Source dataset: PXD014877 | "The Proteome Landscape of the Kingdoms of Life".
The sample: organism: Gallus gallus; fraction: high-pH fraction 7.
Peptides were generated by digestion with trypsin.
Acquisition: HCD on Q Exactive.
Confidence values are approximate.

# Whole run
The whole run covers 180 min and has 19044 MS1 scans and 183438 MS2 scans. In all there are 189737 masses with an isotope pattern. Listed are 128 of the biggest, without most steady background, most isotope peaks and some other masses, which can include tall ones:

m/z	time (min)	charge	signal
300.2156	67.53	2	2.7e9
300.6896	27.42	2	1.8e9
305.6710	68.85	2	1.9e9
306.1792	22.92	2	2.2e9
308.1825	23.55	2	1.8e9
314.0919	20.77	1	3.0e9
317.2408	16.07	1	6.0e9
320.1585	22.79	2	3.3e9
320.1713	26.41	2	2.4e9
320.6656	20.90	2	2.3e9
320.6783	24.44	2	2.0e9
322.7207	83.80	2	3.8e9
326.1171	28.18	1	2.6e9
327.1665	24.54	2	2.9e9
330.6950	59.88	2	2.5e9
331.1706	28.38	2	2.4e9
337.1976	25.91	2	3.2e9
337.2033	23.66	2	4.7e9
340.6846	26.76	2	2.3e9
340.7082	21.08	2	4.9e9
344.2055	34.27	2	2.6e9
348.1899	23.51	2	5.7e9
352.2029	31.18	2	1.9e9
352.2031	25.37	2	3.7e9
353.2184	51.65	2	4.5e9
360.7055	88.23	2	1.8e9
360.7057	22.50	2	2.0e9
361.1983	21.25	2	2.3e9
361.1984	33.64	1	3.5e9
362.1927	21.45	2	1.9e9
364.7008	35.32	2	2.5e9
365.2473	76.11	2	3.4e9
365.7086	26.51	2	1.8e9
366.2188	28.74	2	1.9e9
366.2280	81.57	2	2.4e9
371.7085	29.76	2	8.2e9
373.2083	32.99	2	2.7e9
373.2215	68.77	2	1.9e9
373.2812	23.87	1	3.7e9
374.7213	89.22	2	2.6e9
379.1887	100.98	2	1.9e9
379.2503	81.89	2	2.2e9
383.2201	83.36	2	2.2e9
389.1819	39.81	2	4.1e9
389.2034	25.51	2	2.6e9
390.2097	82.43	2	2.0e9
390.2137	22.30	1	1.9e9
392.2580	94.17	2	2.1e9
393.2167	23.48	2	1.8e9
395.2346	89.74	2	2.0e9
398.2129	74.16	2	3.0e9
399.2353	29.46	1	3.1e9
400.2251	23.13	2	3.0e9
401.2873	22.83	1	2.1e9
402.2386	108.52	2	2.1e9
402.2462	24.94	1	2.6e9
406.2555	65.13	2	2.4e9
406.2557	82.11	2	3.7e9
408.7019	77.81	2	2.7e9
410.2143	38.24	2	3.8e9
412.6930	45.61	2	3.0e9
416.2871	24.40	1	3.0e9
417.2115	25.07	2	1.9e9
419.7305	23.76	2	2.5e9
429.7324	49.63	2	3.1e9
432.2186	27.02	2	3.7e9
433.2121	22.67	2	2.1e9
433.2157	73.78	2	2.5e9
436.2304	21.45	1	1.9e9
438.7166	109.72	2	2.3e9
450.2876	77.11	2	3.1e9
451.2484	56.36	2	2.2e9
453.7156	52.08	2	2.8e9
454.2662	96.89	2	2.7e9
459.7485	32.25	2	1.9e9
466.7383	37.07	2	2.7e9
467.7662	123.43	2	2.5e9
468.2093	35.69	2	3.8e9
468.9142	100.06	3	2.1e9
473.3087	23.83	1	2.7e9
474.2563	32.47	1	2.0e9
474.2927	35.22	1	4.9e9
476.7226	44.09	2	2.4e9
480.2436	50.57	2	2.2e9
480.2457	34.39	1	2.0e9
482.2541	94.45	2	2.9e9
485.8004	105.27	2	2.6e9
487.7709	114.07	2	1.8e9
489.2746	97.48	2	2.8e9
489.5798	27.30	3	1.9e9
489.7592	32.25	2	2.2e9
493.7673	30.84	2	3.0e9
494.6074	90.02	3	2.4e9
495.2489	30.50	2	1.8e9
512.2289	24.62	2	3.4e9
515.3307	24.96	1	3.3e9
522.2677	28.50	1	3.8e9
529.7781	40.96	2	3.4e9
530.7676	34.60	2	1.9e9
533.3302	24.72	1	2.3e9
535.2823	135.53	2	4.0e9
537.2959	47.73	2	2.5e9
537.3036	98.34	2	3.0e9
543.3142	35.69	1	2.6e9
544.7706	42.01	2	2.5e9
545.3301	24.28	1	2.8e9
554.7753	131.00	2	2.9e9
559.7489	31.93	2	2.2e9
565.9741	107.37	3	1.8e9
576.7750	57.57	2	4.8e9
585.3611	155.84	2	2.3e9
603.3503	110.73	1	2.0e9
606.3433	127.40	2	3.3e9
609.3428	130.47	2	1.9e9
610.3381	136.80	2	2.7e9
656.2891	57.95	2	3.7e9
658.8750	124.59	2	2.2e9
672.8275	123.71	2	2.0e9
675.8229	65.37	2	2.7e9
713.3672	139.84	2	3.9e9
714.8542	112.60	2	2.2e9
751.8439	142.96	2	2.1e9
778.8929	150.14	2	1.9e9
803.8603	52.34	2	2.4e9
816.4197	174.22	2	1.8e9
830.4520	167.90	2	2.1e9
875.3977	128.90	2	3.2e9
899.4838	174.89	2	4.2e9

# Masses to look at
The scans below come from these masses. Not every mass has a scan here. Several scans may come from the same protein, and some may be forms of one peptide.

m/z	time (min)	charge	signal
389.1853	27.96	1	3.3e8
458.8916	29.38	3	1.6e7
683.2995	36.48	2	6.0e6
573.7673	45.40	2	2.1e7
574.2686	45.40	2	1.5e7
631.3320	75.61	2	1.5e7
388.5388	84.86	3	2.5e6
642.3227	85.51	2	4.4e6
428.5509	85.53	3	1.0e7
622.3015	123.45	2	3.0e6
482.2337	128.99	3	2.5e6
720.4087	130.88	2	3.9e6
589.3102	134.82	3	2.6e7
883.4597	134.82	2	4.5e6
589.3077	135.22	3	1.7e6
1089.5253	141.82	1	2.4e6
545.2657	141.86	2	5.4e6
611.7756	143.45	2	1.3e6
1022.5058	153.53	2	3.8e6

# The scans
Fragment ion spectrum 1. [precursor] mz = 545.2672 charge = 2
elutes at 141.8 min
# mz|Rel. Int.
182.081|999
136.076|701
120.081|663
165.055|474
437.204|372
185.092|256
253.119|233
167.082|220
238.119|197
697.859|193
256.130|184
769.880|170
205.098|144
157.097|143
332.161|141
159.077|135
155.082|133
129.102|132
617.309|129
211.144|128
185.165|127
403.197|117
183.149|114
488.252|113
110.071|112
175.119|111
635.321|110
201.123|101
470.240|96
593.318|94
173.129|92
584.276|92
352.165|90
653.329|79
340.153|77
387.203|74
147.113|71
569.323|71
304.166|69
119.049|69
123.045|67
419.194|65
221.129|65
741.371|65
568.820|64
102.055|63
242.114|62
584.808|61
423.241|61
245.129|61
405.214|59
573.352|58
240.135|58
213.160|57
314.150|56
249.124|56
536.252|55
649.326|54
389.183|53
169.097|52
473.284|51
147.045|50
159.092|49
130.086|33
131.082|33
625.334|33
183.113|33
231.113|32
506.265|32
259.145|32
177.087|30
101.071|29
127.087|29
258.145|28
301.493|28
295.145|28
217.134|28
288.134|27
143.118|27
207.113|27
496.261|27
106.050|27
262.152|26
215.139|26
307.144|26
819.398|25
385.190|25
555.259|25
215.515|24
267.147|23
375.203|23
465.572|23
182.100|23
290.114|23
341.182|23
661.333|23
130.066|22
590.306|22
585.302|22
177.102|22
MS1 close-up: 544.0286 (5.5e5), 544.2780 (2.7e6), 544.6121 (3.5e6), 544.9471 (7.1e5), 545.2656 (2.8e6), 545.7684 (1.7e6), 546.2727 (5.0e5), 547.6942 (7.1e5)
Fragment assignments:
y(1): 182.08
y(2): 253.12
y(3): 340.15
y(4): 437.20
y(5): 584.28
b(2): 205.10
b(3): 304.17
b(4): 405.21
b(5): 506.27
b(6): 653.33
y(4)-H2O: 419.19
b(4)-H2O: 387.20
b(5)-H2O: 488.25
b(6)-H2O: 635.32
b(8)-H2O: 819.40
a(2): 177.10
a(6): 625.33
int GV-CO: 129.10
int SA-CO: 131.08
int GV: 157.10
int SA: 159.08
int PS-H2O: 167.08
int VT-CO: 173.13
int VT-H2O: 183.11
int PS: 185.09
int VT: 201.12
int FP-CO: 217.13
int TF-CO: 221.13
int TF-H2O: 231.11
int PSA-H2O: 238.12
int GVT-H2O: 240.14
int FP: 245.13
int TF: 249.12
int PSA: 256.13
int GVT: 258.15
int FPS-H2O: 314.15
int FPS: 332.16
int FPSA: 403.20
Imm-F: 120.08
Imm-Y: 136.08
Rank 1: FGVTTFPSAY
Assignment confidence: confident
From: Sulfhydryl oxidase 1 (QSOX1, Q8JGM4)

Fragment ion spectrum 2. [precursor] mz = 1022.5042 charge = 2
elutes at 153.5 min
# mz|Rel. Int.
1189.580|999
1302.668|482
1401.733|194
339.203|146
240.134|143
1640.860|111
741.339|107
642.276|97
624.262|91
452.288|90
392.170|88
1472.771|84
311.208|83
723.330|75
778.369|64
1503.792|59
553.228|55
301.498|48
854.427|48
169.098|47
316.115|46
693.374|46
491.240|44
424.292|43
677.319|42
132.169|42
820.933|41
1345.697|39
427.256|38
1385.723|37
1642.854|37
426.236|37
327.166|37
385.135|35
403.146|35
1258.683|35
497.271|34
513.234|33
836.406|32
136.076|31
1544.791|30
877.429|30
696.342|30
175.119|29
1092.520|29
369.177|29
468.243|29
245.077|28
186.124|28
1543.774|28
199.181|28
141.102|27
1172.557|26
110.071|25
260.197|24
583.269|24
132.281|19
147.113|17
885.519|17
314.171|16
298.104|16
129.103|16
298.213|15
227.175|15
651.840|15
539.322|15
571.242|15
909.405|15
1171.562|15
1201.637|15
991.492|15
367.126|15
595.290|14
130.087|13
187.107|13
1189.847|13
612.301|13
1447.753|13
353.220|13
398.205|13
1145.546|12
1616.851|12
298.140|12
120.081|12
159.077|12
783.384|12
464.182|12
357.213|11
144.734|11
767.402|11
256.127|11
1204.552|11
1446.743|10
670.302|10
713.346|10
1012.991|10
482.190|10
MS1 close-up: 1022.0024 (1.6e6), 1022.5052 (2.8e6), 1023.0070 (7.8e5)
Fragment assignments:
y(1): 175.12
y(3): 392.17
y(4): 491.24
y(5): 677.32
y(6): 778.37
y(7): 877.43
y(8): 991.49
y(9): 1092.52
y(10): 1189.58
y(10)^2: 595.29
y(11): 1302.67
y(11)^2: 651.84
y(12): 1401.73
y(13): 1472.77
y(15): 1640.86
y(15)^2: 820.93
b(2): 245.08
b(3): 316.12
b(4): 403.15
b(6): 571.24
b(7): 642.28
b(8): 741.34
b(9): 854.43
y(10)-H2O: 1171.56
y(10)-NH3: 1172.56
b(3)-H2O: 298.10
b(4)-H2O: 385.14
b(5)-H2O: 482.19
b(6)-H2O: 553.23
b(7)-H2O: 624.26
b(8)-H2O: 723.33
b(9)-H2O: 836.41
a(8): 713.35
precursor-H2O^2: 1012.99
int PA-CO: 141.10
int AS: 159.08
int PA: 169.10
int PAA: 240.13
int ASP: 256.13
int ASPA: 327.17
int PAAV: 339.20
int LPTN: 426.24
int PAAVL: 452.29
Rank 1: EDASPAAVLPTNVTWVGC(cam)R via the M+1 peak
Assignment confidence: confident
From: Sulfhydryl oxidase 1 (QSOX1, Q8JGM4)

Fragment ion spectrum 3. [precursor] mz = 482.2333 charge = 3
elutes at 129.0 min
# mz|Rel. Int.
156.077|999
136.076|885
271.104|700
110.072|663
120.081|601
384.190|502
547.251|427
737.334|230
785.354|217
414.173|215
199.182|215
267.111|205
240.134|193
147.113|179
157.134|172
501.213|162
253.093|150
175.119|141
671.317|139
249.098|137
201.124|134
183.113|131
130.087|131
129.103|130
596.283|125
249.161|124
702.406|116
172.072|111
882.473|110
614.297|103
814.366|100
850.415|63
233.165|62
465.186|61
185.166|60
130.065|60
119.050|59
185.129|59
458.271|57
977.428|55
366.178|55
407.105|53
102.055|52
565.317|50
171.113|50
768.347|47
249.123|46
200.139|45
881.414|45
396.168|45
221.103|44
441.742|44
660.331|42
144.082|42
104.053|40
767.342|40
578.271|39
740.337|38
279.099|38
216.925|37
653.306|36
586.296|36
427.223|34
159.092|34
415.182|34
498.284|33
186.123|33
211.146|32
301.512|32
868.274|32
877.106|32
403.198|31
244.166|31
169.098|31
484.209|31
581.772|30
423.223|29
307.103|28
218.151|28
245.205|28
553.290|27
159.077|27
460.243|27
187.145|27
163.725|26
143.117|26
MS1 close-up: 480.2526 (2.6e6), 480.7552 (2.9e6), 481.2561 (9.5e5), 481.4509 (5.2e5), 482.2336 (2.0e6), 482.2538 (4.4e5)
Fragment assignments:
y(1): 156.08
y(2): 271.10
y(3): 384.19
y(4): 547.25
y(5): 660.33
b(2): 267.11
b(3): 414.17
b(4): 501.21
b(5): 614.30
b(6): 671.32
b(7): 785.35
y(2)-H2O: 253.09
y(3)-H2O: 366.18
y(7)-NH3: 814.37
b(2)-H2O: 249.10
b(3)-H2O: 396.17
b(5)-H2O: 596.28
b(6)-H2O: 653.31
b(7)-H2O: 767.34
b(8)-NH3: 881.41
a(1): 102.06
a(5): 586.30
int LG-CO: 143.12
int LG: 171.11
int GN: 172.07
int SL-H2O: 183.11
int SL: 201.12
Imm-H: 110.07
Imm-F: 120.08
Imm-Y: 136.08
Rank 1: EHFSLGNLYLDH
Assignment confidence: confident
From: Sulfhydryl oxidase 1 (QSOX1, Q8JGM4)

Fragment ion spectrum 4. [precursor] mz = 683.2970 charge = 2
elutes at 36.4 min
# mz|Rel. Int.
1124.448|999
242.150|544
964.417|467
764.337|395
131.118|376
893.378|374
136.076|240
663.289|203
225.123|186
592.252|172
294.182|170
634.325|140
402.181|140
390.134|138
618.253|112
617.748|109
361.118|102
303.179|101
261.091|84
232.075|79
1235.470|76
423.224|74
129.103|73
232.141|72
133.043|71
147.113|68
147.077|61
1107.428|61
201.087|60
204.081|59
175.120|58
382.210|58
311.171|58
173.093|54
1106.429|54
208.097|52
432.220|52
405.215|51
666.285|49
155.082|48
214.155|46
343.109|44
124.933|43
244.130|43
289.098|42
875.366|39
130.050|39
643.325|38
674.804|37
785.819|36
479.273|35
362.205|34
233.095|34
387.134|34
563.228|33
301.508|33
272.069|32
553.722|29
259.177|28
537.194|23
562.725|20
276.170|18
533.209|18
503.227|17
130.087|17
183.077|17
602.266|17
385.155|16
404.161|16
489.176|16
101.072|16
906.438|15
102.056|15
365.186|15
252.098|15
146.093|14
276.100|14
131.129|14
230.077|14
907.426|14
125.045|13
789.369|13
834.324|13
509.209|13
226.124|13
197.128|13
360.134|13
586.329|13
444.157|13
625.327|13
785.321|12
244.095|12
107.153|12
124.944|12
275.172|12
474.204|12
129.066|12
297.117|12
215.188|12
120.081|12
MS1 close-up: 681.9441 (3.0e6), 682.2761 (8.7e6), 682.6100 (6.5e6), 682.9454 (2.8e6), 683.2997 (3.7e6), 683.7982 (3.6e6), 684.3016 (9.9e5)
Fragment assignments:
y(1): 175.12
y(2): 232.14
y(3): 303.18
y(4): 432.22
y(5): 592.25
y(6): 663.29
y(7): 764.34
y(8): 893.38
y(9): 964.42
y(10): 1124.45
y(10)^2: 562.73
b(2): 242.15
b(3): 402.18
b(5): 602.27
y(8)-H2O: 875.37
y(10)-H2O: 1106.43
y(10)-NH3: 1107.43
y(10)-H2O^2: 553.72
y(11)-NH3: 1235.47
y(11)-H2O^2: 617.75
b(2)-NH3: 225.12
b(3)-NH3: 385.16
a(2): 214.16
int AG: 129.07
int TA-H2O: 155.08
int TA: 173.09
int AE-H2O: 183.08
int AE: 201.09
int C(cam)A-CO: 204.08
int C(cam)A: 232.08
int QC(cam): 289.10
int C(cam)AE-H2O: 343.11
int QC(cam)A: 360.13
int C(cam)AE: 361.12
int QC(cam)AE: 489.18
Imm-Q: 101.07
Imm-E: 102.06
Imm-C(cam): 133.04
y(11)-H2O^2 13C: 618.25
Rank 1: LQC(cam)AETAC(cam)EAGR
Assignment confidence: confident
From: Zinc finger SWIM-type containing 8 (ZSWIM8, A0A8V0ZIA9)

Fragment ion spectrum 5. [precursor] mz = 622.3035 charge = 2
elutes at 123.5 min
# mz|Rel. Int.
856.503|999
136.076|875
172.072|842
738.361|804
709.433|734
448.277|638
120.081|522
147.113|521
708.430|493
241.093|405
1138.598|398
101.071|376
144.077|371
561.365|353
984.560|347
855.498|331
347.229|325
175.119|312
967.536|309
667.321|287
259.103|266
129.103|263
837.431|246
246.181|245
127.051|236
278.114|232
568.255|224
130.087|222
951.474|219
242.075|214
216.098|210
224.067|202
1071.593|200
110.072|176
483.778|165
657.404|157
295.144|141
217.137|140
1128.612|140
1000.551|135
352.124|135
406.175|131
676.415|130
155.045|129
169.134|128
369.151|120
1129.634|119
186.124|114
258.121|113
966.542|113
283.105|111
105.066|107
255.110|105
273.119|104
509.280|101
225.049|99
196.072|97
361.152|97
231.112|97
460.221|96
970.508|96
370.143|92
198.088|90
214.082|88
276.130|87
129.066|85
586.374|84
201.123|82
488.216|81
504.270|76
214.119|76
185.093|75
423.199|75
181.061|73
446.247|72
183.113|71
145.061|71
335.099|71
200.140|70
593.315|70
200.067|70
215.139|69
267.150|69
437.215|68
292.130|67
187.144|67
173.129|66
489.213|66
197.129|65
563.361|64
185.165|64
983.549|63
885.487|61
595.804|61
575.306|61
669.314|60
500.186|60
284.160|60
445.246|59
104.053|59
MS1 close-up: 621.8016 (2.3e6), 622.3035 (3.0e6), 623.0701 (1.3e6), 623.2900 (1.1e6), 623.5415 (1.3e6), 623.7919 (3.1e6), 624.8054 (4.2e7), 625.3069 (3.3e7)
Fragment assignments:
y(1): 175.12
y(3): 437.22
y(4): 568.26
y(5): 667.32
y(6): 738.36
y(7): 837.43
y(8): 951.47
b(2): 129.07
b(3): 292.13
b(4): 406.18
y(2)-NH3: 273.12
b(5)-NH3: 488.22
a(2): 101.07
Imm-M: 104.05
Imm-F: 120.08
Imm-Y: 136.08
Rank 1: GAYNVAVMFDR via the M+1 peak
Assignment confidence: confident
From: Zinc finger SWIM-type containing 8 (ZSWIM8, A0A8V0ZIA9)

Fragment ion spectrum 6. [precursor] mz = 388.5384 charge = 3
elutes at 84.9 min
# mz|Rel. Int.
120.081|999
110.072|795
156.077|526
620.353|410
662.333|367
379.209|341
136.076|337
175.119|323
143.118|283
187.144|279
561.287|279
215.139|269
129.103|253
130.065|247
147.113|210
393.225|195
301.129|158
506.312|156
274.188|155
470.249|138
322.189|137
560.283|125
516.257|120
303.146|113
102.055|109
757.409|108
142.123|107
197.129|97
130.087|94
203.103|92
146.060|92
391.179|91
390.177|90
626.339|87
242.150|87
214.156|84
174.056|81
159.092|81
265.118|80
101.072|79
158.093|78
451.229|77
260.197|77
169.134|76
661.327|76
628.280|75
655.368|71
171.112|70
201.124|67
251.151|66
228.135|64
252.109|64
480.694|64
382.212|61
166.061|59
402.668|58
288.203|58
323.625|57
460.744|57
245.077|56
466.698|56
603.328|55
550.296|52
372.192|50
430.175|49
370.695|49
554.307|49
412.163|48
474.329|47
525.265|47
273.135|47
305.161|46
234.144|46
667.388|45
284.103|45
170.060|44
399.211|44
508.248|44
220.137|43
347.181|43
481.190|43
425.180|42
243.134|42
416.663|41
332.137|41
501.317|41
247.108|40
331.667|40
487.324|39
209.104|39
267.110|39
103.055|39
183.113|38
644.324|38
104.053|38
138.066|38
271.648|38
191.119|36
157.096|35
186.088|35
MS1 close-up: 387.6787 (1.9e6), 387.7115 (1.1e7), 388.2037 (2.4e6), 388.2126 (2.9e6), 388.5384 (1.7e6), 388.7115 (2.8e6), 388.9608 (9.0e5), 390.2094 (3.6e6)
Fragment assignments:
y(1): 175.12
y(2): 322.19
y(3): 393.23
y(4): 506.31
y(5): 620.35
y(6): 757.41
y(6)^2: 379.21
y(7)^2: 460.74
y(8)^2: 525.27
b(2): 243.13
y(1)-NH3: 158.09
y(2)-NH3: 305.16
y(5)-NH3: 603.33
y(6)-NH3^2: 370.70
y(8)-H2O^2: 516.26
a(2): 215.14
int EYH-H2O: 412.16
int EYH: 430.18
Imm-E: 102.06
Imm-H: 110.07
Imm-F: 120.08
Imm-Y: 136.08
Rank 1: LEYHNLAFR via the M+1 peak
Assignment confidence: confident
From: Zinc finger SWIM-type containing 8 (ZSWIM8, A0A8V0ZIA9)

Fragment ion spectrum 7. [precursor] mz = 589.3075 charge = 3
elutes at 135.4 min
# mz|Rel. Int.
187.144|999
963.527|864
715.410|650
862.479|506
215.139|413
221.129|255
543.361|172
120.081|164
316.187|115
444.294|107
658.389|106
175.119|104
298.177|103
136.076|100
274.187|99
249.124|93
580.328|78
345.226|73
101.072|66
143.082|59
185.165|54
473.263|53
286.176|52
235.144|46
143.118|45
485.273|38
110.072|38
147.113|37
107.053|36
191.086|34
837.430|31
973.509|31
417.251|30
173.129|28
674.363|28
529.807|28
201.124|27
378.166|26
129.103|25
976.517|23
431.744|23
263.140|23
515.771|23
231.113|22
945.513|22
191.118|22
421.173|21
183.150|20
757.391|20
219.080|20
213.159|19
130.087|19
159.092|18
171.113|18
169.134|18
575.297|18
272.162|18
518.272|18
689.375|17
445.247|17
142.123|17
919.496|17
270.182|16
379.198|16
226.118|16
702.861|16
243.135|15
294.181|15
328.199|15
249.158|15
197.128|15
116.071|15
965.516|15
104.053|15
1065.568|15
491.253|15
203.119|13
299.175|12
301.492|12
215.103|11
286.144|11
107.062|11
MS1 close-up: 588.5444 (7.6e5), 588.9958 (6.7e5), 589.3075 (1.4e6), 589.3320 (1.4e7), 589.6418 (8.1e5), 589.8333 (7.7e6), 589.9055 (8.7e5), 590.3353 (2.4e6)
Fragment assignments:
y(1): 175.12
y(5): 689.38
y(7)^2: 445.25
y(8): 976.52
y(12)^2: 702.86
b(2): 263.14
a(2): 235.14
Imm-H: 110.07
Imm-Y: 136.08
Rank 1: VYVADLESTVHYTLR
Assignment confidence: fairly confident
From: Sulfhydryl oxidase 1 (QSOX1, Q8JGM4)

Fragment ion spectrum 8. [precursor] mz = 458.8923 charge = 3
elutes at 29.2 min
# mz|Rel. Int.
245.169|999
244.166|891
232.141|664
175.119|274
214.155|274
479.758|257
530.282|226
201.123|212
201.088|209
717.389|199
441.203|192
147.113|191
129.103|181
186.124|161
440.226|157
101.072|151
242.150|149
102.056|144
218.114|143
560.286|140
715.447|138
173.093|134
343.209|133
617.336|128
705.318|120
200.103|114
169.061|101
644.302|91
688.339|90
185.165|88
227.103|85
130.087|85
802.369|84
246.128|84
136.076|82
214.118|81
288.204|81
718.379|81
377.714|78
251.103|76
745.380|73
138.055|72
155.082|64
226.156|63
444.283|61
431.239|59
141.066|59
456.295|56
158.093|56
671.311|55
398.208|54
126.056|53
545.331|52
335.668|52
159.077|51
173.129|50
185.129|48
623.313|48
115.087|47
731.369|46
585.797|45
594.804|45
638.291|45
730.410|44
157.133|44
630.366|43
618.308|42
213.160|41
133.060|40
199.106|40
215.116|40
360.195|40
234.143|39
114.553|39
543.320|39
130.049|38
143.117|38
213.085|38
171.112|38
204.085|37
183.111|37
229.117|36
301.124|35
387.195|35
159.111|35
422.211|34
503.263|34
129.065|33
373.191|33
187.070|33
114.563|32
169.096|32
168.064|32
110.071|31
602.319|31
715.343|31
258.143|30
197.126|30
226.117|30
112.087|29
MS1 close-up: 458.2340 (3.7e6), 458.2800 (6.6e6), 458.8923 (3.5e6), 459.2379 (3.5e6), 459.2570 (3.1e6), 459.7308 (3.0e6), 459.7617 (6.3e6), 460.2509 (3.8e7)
Fragment assignments:
y(1): 175.12
y(2): 288.20
y(7): 745.38
y(9)^2: 479.76
y(10)^2: 530.28
y(11)^2: 594.80
y(12)^2: 623.31
b(2): 187.07
y(1)-NH3: 158.09
y(11)-H2O^2: 585.80
b(2)-H2O: 169.06
a(1): 102.06
a(2): 159.08
Imm-R-NH3: 112.09
Rank 1: EGETGRPGSSELR
Assignment confidence: fairly confident
From: Sulfhydryl oxidase 1 (QSOX1, Q8JGM4)

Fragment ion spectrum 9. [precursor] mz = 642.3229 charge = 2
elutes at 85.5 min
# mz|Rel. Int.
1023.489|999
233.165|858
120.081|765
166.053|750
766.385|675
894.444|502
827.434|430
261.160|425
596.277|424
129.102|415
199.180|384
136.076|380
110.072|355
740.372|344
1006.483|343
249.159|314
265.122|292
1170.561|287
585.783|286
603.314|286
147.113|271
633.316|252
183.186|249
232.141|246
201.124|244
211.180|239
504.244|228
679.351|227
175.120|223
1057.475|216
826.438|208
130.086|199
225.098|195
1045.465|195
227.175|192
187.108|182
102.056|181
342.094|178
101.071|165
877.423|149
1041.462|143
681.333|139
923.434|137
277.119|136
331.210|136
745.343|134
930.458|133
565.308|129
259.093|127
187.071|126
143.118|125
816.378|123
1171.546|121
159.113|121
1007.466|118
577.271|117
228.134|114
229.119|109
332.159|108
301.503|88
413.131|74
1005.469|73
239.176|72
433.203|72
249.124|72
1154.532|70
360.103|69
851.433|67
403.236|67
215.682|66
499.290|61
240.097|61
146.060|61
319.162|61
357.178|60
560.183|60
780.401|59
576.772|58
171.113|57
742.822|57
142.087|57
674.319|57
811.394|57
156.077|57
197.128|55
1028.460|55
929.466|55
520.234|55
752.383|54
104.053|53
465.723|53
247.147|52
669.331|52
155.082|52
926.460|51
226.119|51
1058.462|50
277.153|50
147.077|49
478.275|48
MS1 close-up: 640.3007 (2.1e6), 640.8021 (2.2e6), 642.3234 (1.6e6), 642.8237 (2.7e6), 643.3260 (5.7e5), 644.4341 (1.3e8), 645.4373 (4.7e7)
Fragment assignments:
y(1): 175.12
y(2): 232.14
y(3): 331.21
y(4): 478.28
y(5): 565.31
y(6): 679.35
y(7): 766.39
y(8): 894.44
y(9): 1023.49
y(10): 1170.56
y(10)^2: 585.78
b(2): 261.16
y(8)-NH3: 877.42
y(9)-H2O: 1005.47
y(10)-H2O^2: 576.77
y(10)-NH3^2: 577.27
a(2): 233.17
precursor-H2O^2: 633.32
Imm-Q: 101.07
Imm-E: 102.06
Imm-F: 120.08
Rank 1: IFEQSNSFVGR
Assignment confidence: confident
From: Sulfhydryl oxidase 1 (QSOX1, Q8JGM4)

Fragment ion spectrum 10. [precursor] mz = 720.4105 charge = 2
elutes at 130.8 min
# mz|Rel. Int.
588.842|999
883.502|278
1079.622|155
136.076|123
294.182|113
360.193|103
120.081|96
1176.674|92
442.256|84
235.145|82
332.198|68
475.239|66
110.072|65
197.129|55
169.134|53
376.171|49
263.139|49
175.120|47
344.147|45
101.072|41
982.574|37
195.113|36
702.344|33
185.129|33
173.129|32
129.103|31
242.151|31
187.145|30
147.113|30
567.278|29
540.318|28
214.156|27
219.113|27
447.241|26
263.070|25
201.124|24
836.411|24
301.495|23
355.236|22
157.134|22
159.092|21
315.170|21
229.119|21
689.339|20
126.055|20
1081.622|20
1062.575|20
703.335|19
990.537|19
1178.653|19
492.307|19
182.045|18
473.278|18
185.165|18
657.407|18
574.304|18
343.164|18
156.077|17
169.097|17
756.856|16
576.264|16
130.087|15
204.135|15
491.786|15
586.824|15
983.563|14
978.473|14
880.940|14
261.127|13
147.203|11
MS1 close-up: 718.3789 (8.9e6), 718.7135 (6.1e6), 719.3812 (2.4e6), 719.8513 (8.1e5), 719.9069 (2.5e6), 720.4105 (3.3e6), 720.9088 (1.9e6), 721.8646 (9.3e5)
Fragment assignments:
y(1): 175.12
y(5): 657.41
y(7): 883.50
y(7)^2: 442.26
y(8): 982.57
y(8)^2: 491.79
y(9): 1079.62
y(9)^2: 540.32
y(10): 1176.67
y(10)^2: 588.84
b(2): 263.14
b(3): 360.19
a(2): 235.15
a(3): 332.20
int PV-CO: 169.13
int PP: 195.11
int PV: 197.13
int QL-CO: 214.16
int QL: 242.15
int PPV: 294.18
int LQL: 355.24
Imm-Q: 101.07
Imm-Y: 136.08
Rank 1: VYPPVPEQLQLR via the M+1 peak
Assignment confidence: confident
From: Zinc finger SWIM-type containing 8 (ZSWIM8, A0A8V0ZIA9) (or a close relative)

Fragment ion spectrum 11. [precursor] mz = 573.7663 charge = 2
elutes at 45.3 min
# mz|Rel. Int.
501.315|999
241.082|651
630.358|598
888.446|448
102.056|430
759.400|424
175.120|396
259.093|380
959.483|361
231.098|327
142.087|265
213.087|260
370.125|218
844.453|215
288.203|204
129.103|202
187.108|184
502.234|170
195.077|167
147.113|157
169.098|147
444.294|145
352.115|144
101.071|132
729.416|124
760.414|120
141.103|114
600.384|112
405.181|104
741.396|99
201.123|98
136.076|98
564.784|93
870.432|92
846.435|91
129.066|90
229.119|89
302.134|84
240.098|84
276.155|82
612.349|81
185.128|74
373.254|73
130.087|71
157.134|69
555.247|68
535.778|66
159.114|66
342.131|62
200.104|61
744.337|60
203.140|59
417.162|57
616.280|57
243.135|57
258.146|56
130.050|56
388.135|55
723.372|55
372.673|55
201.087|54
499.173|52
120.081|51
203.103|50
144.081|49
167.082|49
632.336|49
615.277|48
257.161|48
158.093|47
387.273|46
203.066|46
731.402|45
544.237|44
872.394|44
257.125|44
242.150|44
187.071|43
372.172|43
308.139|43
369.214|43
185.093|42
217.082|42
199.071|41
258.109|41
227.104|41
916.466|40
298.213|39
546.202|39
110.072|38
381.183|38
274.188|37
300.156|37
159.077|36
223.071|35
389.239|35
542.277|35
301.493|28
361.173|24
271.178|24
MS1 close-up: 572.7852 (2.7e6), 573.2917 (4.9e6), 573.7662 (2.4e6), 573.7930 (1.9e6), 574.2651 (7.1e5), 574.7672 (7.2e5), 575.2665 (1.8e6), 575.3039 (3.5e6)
Fragment assignments:
y(1): 175.12
y(2): 288.20
y(3): 387.27
y(4): 444.29
y(5): 501.32
y(6): 630.36
y(7): 759.40
y(8): 888.45
b(2): 259.09
b(3): 388.14
y(1)-NH3: 158.09
y(2)-NH3: 271.18
y(6)-H2O: 612.35
y(7)-H2O: 741.40
y(8)-H2O: 870.43
b(2)-H2O: 241.08
b(3)-H2O: 370.13
b(4)-H2O: 499.17
a(1): 102.06
a(2): 231.10
int EG-CO: 159.08
int EG: 187.07
Rank 1: EEEEEGGVLR
Assignment confidence: confident
From: Sulfhydryl oxidase 1 (QSOX1, Q8JGM4)

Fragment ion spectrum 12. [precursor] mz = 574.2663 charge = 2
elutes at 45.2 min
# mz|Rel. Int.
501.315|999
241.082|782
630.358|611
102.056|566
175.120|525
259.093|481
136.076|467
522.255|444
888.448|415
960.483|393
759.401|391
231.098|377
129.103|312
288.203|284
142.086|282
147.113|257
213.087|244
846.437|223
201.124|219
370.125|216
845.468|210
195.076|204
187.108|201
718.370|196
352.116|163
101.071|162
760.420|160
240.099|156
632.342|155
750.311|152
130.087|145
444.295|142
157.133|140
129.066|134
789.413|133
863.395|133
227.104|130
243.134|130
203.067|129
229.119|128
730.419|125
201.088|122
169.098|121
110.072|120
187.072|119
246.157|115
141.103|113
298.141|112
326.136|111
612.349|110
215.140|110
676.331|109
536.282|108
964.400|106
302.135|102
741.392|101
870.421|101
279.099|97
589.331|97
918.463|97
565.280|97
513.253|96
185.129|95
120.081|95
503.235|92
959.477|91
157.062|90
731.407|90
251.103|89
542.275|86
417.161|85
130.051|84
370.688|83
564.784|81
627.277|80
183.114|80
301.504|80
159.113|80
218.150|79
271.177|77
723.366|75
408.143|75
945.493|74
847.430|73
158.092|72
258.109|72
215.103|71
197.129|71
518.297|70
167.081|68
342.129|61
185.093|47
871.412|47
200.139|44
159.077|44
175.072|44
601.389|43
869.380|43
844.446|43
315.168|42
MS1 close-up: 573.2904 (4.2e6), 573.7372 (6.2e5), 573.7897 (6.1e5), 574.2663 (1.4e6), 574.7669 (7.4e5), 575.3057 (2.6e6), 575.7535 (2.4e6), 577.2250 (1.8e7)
Fragment assignments:
y(1): 175.12
y(2): 288.20
y(4): 444.30
y(5): 501.32
y(6): 630.36
y(7): 759.40
y(8): 888.45
b(2): 259.09
y(1)-NH3: 158.09
y(2)-NH3: 271.18
y(6)-H2O: 612.35
y(7)-H2O: 741.39
y(8)-NH3: 871.41
b(2)-H2O: 241.08
b(3)-H2O: 370.13
a(1): 102.06
a(2): 231.10
Rank 1: EEEEEGGVLR via the M+1 peak
Assignment confidence: confident
From: Sulfhydryl oxidase 1 (QSOX1, Q8JGM4)

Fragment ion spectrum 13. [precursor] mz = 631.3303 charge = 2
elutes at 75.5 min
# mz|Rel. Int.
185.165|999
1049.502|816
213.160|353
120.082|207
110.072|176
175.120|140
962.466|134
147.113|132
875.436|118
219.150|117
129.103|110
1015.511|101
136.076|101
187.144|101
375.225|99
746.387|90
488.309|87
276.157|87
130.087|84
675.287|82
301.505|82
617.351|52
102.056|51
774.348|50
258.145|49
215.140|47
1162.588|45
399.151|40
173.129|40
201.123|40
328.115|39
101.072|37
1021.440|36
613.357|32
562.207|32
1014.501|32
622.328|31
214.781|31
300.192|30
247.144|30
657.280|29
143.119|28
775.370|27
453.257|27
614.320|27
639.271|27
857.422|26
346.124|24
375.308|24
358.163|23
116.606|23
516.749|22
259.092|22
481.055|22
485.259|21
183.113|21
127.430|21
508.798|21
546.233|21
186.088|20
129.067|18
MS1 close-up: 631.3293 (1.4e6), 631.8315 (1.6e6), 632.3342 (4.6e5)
Fragment assignments:
y(1): 147.11
y(2): 276.16
y(3): 375.23
y(4): 488.31
y(5): 617.35
y(6): 746.39
y(7): 875.44
y(8): 962.47
y(9): 1049.50
y(10): 1162.59
b(2): 213.16
b(3): 300.19
b(7): 774.35
y(1)-H2O: 129.10
y(1)-NH3: 130.09
y(2)-H2O: 258.15
y(7)-H2O: 857.42
a(2): 185.17
precursor-H2O^2: 622.33
int LS-CO: 173.13
int LS-H2O: 183.11
int LS: 201.12
int EE: 259.09
int SEE-H2O: 328.12
int SEE: 346.12
Imm-E: 102.06
Rank 1: VLSSEEELVEK
Assignment confidence: confident
From: Sulfhydryl oxidase 1 (QSOX1, Q8JGM4)

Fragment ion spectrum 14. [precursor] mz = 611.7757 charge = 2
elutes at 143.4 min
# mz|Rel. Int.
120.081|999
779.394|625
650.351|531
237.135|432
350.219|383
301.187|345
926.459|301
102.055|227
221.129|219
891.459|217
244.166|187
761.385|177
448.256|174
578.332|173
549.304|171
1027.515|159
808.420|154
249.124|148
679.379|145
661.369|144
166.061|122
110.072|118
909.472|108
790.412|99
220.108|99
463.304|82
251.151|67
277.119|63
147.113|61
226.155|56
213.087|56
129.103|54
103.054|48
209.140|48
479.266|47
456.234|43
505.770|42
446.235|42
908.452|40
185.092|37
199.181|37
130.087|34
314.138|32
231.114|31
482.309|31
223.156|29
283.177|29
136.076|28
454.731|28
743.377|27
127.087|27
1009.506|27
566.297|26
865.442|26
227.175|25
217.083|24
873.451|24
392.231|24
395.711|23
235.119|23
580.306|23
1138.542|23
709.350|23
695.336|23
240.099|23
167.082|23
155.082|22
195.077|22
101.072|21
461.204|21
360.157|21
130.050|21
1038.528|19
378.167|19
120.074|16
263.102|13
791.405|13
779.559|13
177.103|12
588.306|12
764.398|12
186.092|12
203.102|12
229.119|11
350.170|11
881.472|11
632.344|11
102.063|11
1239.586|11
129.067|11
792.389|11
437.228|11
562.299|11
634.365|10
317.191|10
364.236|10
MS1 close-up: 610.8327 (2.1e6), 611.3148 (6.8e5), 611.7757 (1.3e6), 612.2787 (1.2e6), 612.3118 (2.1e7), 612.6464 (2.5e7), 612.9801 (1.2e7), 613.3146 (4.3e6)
Fragment assignments: nothing assigned
Rank 1: no reliable match
Part of the spectrum fits: VHILDTETFETTFGPK, 3+, precursor 612.31. Ions: y(1) 147.11, b(2) 237.14, y(2) 244.17, y(3) 301.19, b(3) 350.22, y(4) 448.26, b(4) 463.30, y(5) 549.30, b(5) 578.33, y(6) 650.35, b(6) 679.38, y(7) 779.39, b(7) 808.42, b(8) 909.47, y(8) 926.46, y(9) 1027.52

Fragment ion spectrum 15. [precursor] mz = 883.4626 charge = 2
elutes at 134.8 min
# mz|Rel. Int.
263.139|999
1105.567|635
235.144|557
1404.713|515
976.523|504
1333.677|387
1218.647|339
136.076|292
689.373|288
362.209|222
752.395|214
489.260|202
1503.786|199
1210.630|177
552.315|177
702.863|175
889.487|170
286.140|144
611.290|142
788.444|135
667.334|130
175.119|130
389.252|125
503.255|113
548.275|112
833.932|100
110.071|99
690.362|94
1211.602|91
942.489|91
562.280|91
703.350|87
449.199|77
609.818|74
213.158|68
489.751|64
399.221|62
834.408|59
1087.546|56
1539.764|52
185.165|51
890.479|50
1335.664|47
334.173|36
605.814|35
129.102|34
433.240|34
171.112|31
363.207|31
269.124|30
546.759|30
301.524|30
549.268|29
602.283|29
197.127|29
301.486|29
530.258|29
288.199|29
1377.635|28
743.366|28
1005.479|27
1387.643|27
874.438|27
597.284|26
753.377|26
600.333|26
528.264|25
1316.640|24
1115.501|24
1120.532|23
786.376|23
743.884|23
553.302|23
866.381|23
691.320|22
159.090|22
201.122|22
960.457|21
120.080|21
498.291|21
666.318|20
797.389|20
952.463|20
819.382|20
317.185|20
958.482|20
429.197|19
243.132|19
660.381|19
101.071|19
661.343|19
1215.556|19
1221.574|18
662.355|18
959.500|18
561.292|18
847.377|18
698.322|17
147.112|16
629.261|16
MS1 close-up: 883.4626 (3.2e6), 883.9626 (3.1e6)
Same neutral mass as scan 7, in a different charge state. The peaks in common include that scan's b(2), y(1), y(5), y(8) and y(12)^2.
Fragment assignments:
y(1): 175.12
y(2): 288.20
y(3): 389.25
y(4): 552.32
y(5): 689.37
y(6): 788.44
y(7): 889.49
y(8): 976.52
y(9): 1105.57
y(10): 1218.65
y(10)^2: 609.82
y(11): 1333.68
y(11)^2: 667.33
y(12): 1404.71
y(12)^2: 702.86
y(13): 1503.79
y(13)^2: 752.40
y(14)^2: 833.93
b(2): 263.14
b(3): 362.21
b(4): 433.24
b(5): 548.28
b(6): 661.34
y(8)-NH3: 959.50
y(9)-H2O: 1087.55
y(11)-NH3: 1316.64
y(13)-NH3^2: 743.88
b(5)-H2O: 530.26
b(9)-H2O: 960.46
a(2): 235.14
int VA: 171.11
int TV: 201.12
int LE: 243.13
int VAD: 286.14
int ADLE: 429.20
Imm-H: 110.07
Imm-Y: 136.08
Rank 1: VYVADLESTVHYTLR
Assignment confidence: confident
From: Sulfhydryl oxidase 1 (QSOX1, Q8JGM4)

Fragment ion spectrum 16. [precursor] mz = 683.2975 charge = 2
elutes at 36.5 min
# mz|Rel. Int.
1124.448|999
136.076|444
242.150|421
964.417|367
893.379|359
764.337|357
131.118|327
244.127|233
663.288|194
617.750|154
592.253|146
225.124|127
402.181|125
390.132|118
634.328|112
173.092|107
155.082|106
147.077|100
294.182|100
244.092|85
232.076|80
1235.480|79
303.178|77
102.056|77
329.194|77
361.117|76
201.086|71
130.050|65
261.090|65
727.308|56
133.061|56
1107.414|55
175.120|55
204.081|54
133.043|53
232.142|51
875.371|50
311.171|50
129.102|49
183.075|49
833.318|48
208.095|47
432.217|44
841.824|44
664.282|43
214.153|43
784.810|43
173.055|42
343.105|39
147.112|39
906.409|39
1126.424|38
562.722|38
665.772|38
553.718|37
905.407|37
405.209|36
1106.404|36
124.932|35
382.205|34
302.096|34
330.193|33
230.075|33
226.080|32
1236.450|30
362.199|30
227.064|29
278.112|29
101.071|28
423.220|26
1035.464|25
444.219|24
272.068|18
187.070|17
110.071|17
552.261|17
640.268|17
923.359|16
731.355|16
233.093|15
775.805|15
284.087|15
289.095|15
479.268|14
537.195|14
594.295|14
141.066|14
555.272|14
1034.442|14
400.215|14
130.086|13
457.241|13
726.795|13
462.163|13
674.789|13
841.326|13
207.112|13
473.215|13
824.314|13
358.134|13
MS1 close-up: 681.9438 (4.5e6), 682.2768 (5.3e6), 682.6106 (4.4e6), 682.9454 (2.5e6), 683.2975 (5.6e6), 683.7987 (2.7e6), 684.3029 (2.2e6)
The same precursor as scan 4 and at about the same time. Shared peaks include that scan's y(4), y(5), y(6), y(7), y(8), y(9), y(10) and y(10)^2.
Fragment assignments:
y(1): 175.12
y(2): 232.14
y(3): 303.18
y(4): 432.22
y(5): 592.25
y(6): 663.29
y(7): 764.34
y(8): 893.38
y(9): 964.42
y(10): 1124.45
y(10)^2: 562.72
b(2): 242.15
b(3): 402.18
b(4): 473.22
y(8)-H2O: 875.37
y(10)-NH3: 1107.41
y(10)-H2O^2: 553.72
y(11)-NH3: 1235.48
y(11)-H2O^2: 617.75
b(2)-NH3: 225.12
a(2): 214.15
precursor-NH3^2: 674.79
int TA-H2O: 155.08
int TA: 173.09
int AE-H2O: 183.08
int AE: 201.09
int C(cam)A-CO: 204.08
int C(cam)A: 232.08
int QC(cam): 289.10
int C(cam)AE-H2O: 343.11
int C(cam)AE: 361.12
int C(cam)AET: 462.16
Imm-Q: 101.07
Imm-E: 102.06
Imm-C(cam): 133.04
Rank 1: LQC(cam)AETAC(cam)EAGR
Assignment confidence: confident
From: Zinc finger SWIM-type containing 8 (ZSWIM8, A0A8V0ZIA9)

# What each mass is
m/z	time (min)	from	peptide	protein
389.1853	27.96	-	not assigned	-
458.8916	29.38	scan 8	EGETGRPGSSELR	QSOX1
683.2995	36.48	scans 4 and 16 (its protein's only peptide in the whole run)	LQC(cam)AETAC(cam)EAGR	ZSWIM8 (rests on one peptide)
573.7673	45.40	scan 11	EEEEEGGVLR	QSOX1
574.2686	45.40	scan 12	EEEEEGGVLR via the M+1 peak	QSOX1
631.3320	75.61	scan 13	VLSSEEELVEK	QSOX1
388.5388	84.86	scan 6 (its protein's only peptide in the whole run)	LEYHNLAFR via the M+1 peak	ZSWIM8 (rests on one peptide)
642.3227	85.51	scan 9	IFEQSNSFVGR	QSOX1
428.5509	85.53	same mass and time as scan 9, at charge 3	IFEQSNSFVGR	QSOX1
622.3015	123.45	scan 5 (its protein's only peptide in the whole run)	GAYNVAVMFDR via the M+1 peak	ZSWIM8 (rests on one peptide)
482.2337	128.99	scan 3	EHFSLGNLYLDH	QSOX1
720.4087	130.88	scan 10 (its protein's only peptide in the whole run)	VYPPVPEQLQLR via the M+1 peak	ZSWIM8 (or a close relative) (rests on one peptide)
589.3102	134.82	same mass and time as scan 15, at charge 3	VYVADLESTVHYTLR	QSOX1
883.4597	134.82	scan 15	VYVADLESTVHYTLR	QSOX1
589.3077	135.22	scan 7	VYVADLESTVHYTLR	QSOX1
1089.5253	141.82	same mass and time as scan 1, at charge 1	FGVTTFPSAY	QSOX1
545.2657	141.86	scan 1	FGVTTFPSAY	QSOX1
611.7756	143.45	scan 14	not assigned	-
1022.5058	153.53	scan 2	EDASPAAVLPTNVTWVGC(cam)R via the M+1 peak	QSOX1

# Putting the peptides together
- Scans 1, 2, 3, 7, 8, 9, 11, 12, 13 and 15: 8 peptides of Sulfhydryl oxidase 1 (QSOX1, Q8JGM4). These scans cover residues 202-212, 229-249, 310-324, 390-408, 543-554, 601-613 and 680-689 of its 743 residues.
- Scans 4, 5, 6, 10 and 16: 4 peptides of Zinc finger SWIM-type containing 8 (ZSWIM8, A0A8V0ZIA9). These scans cover residues 86-97, 160-170, 509-520 and 843-851 of its 1822 residues. 1 of the peptides could also come from a close relative.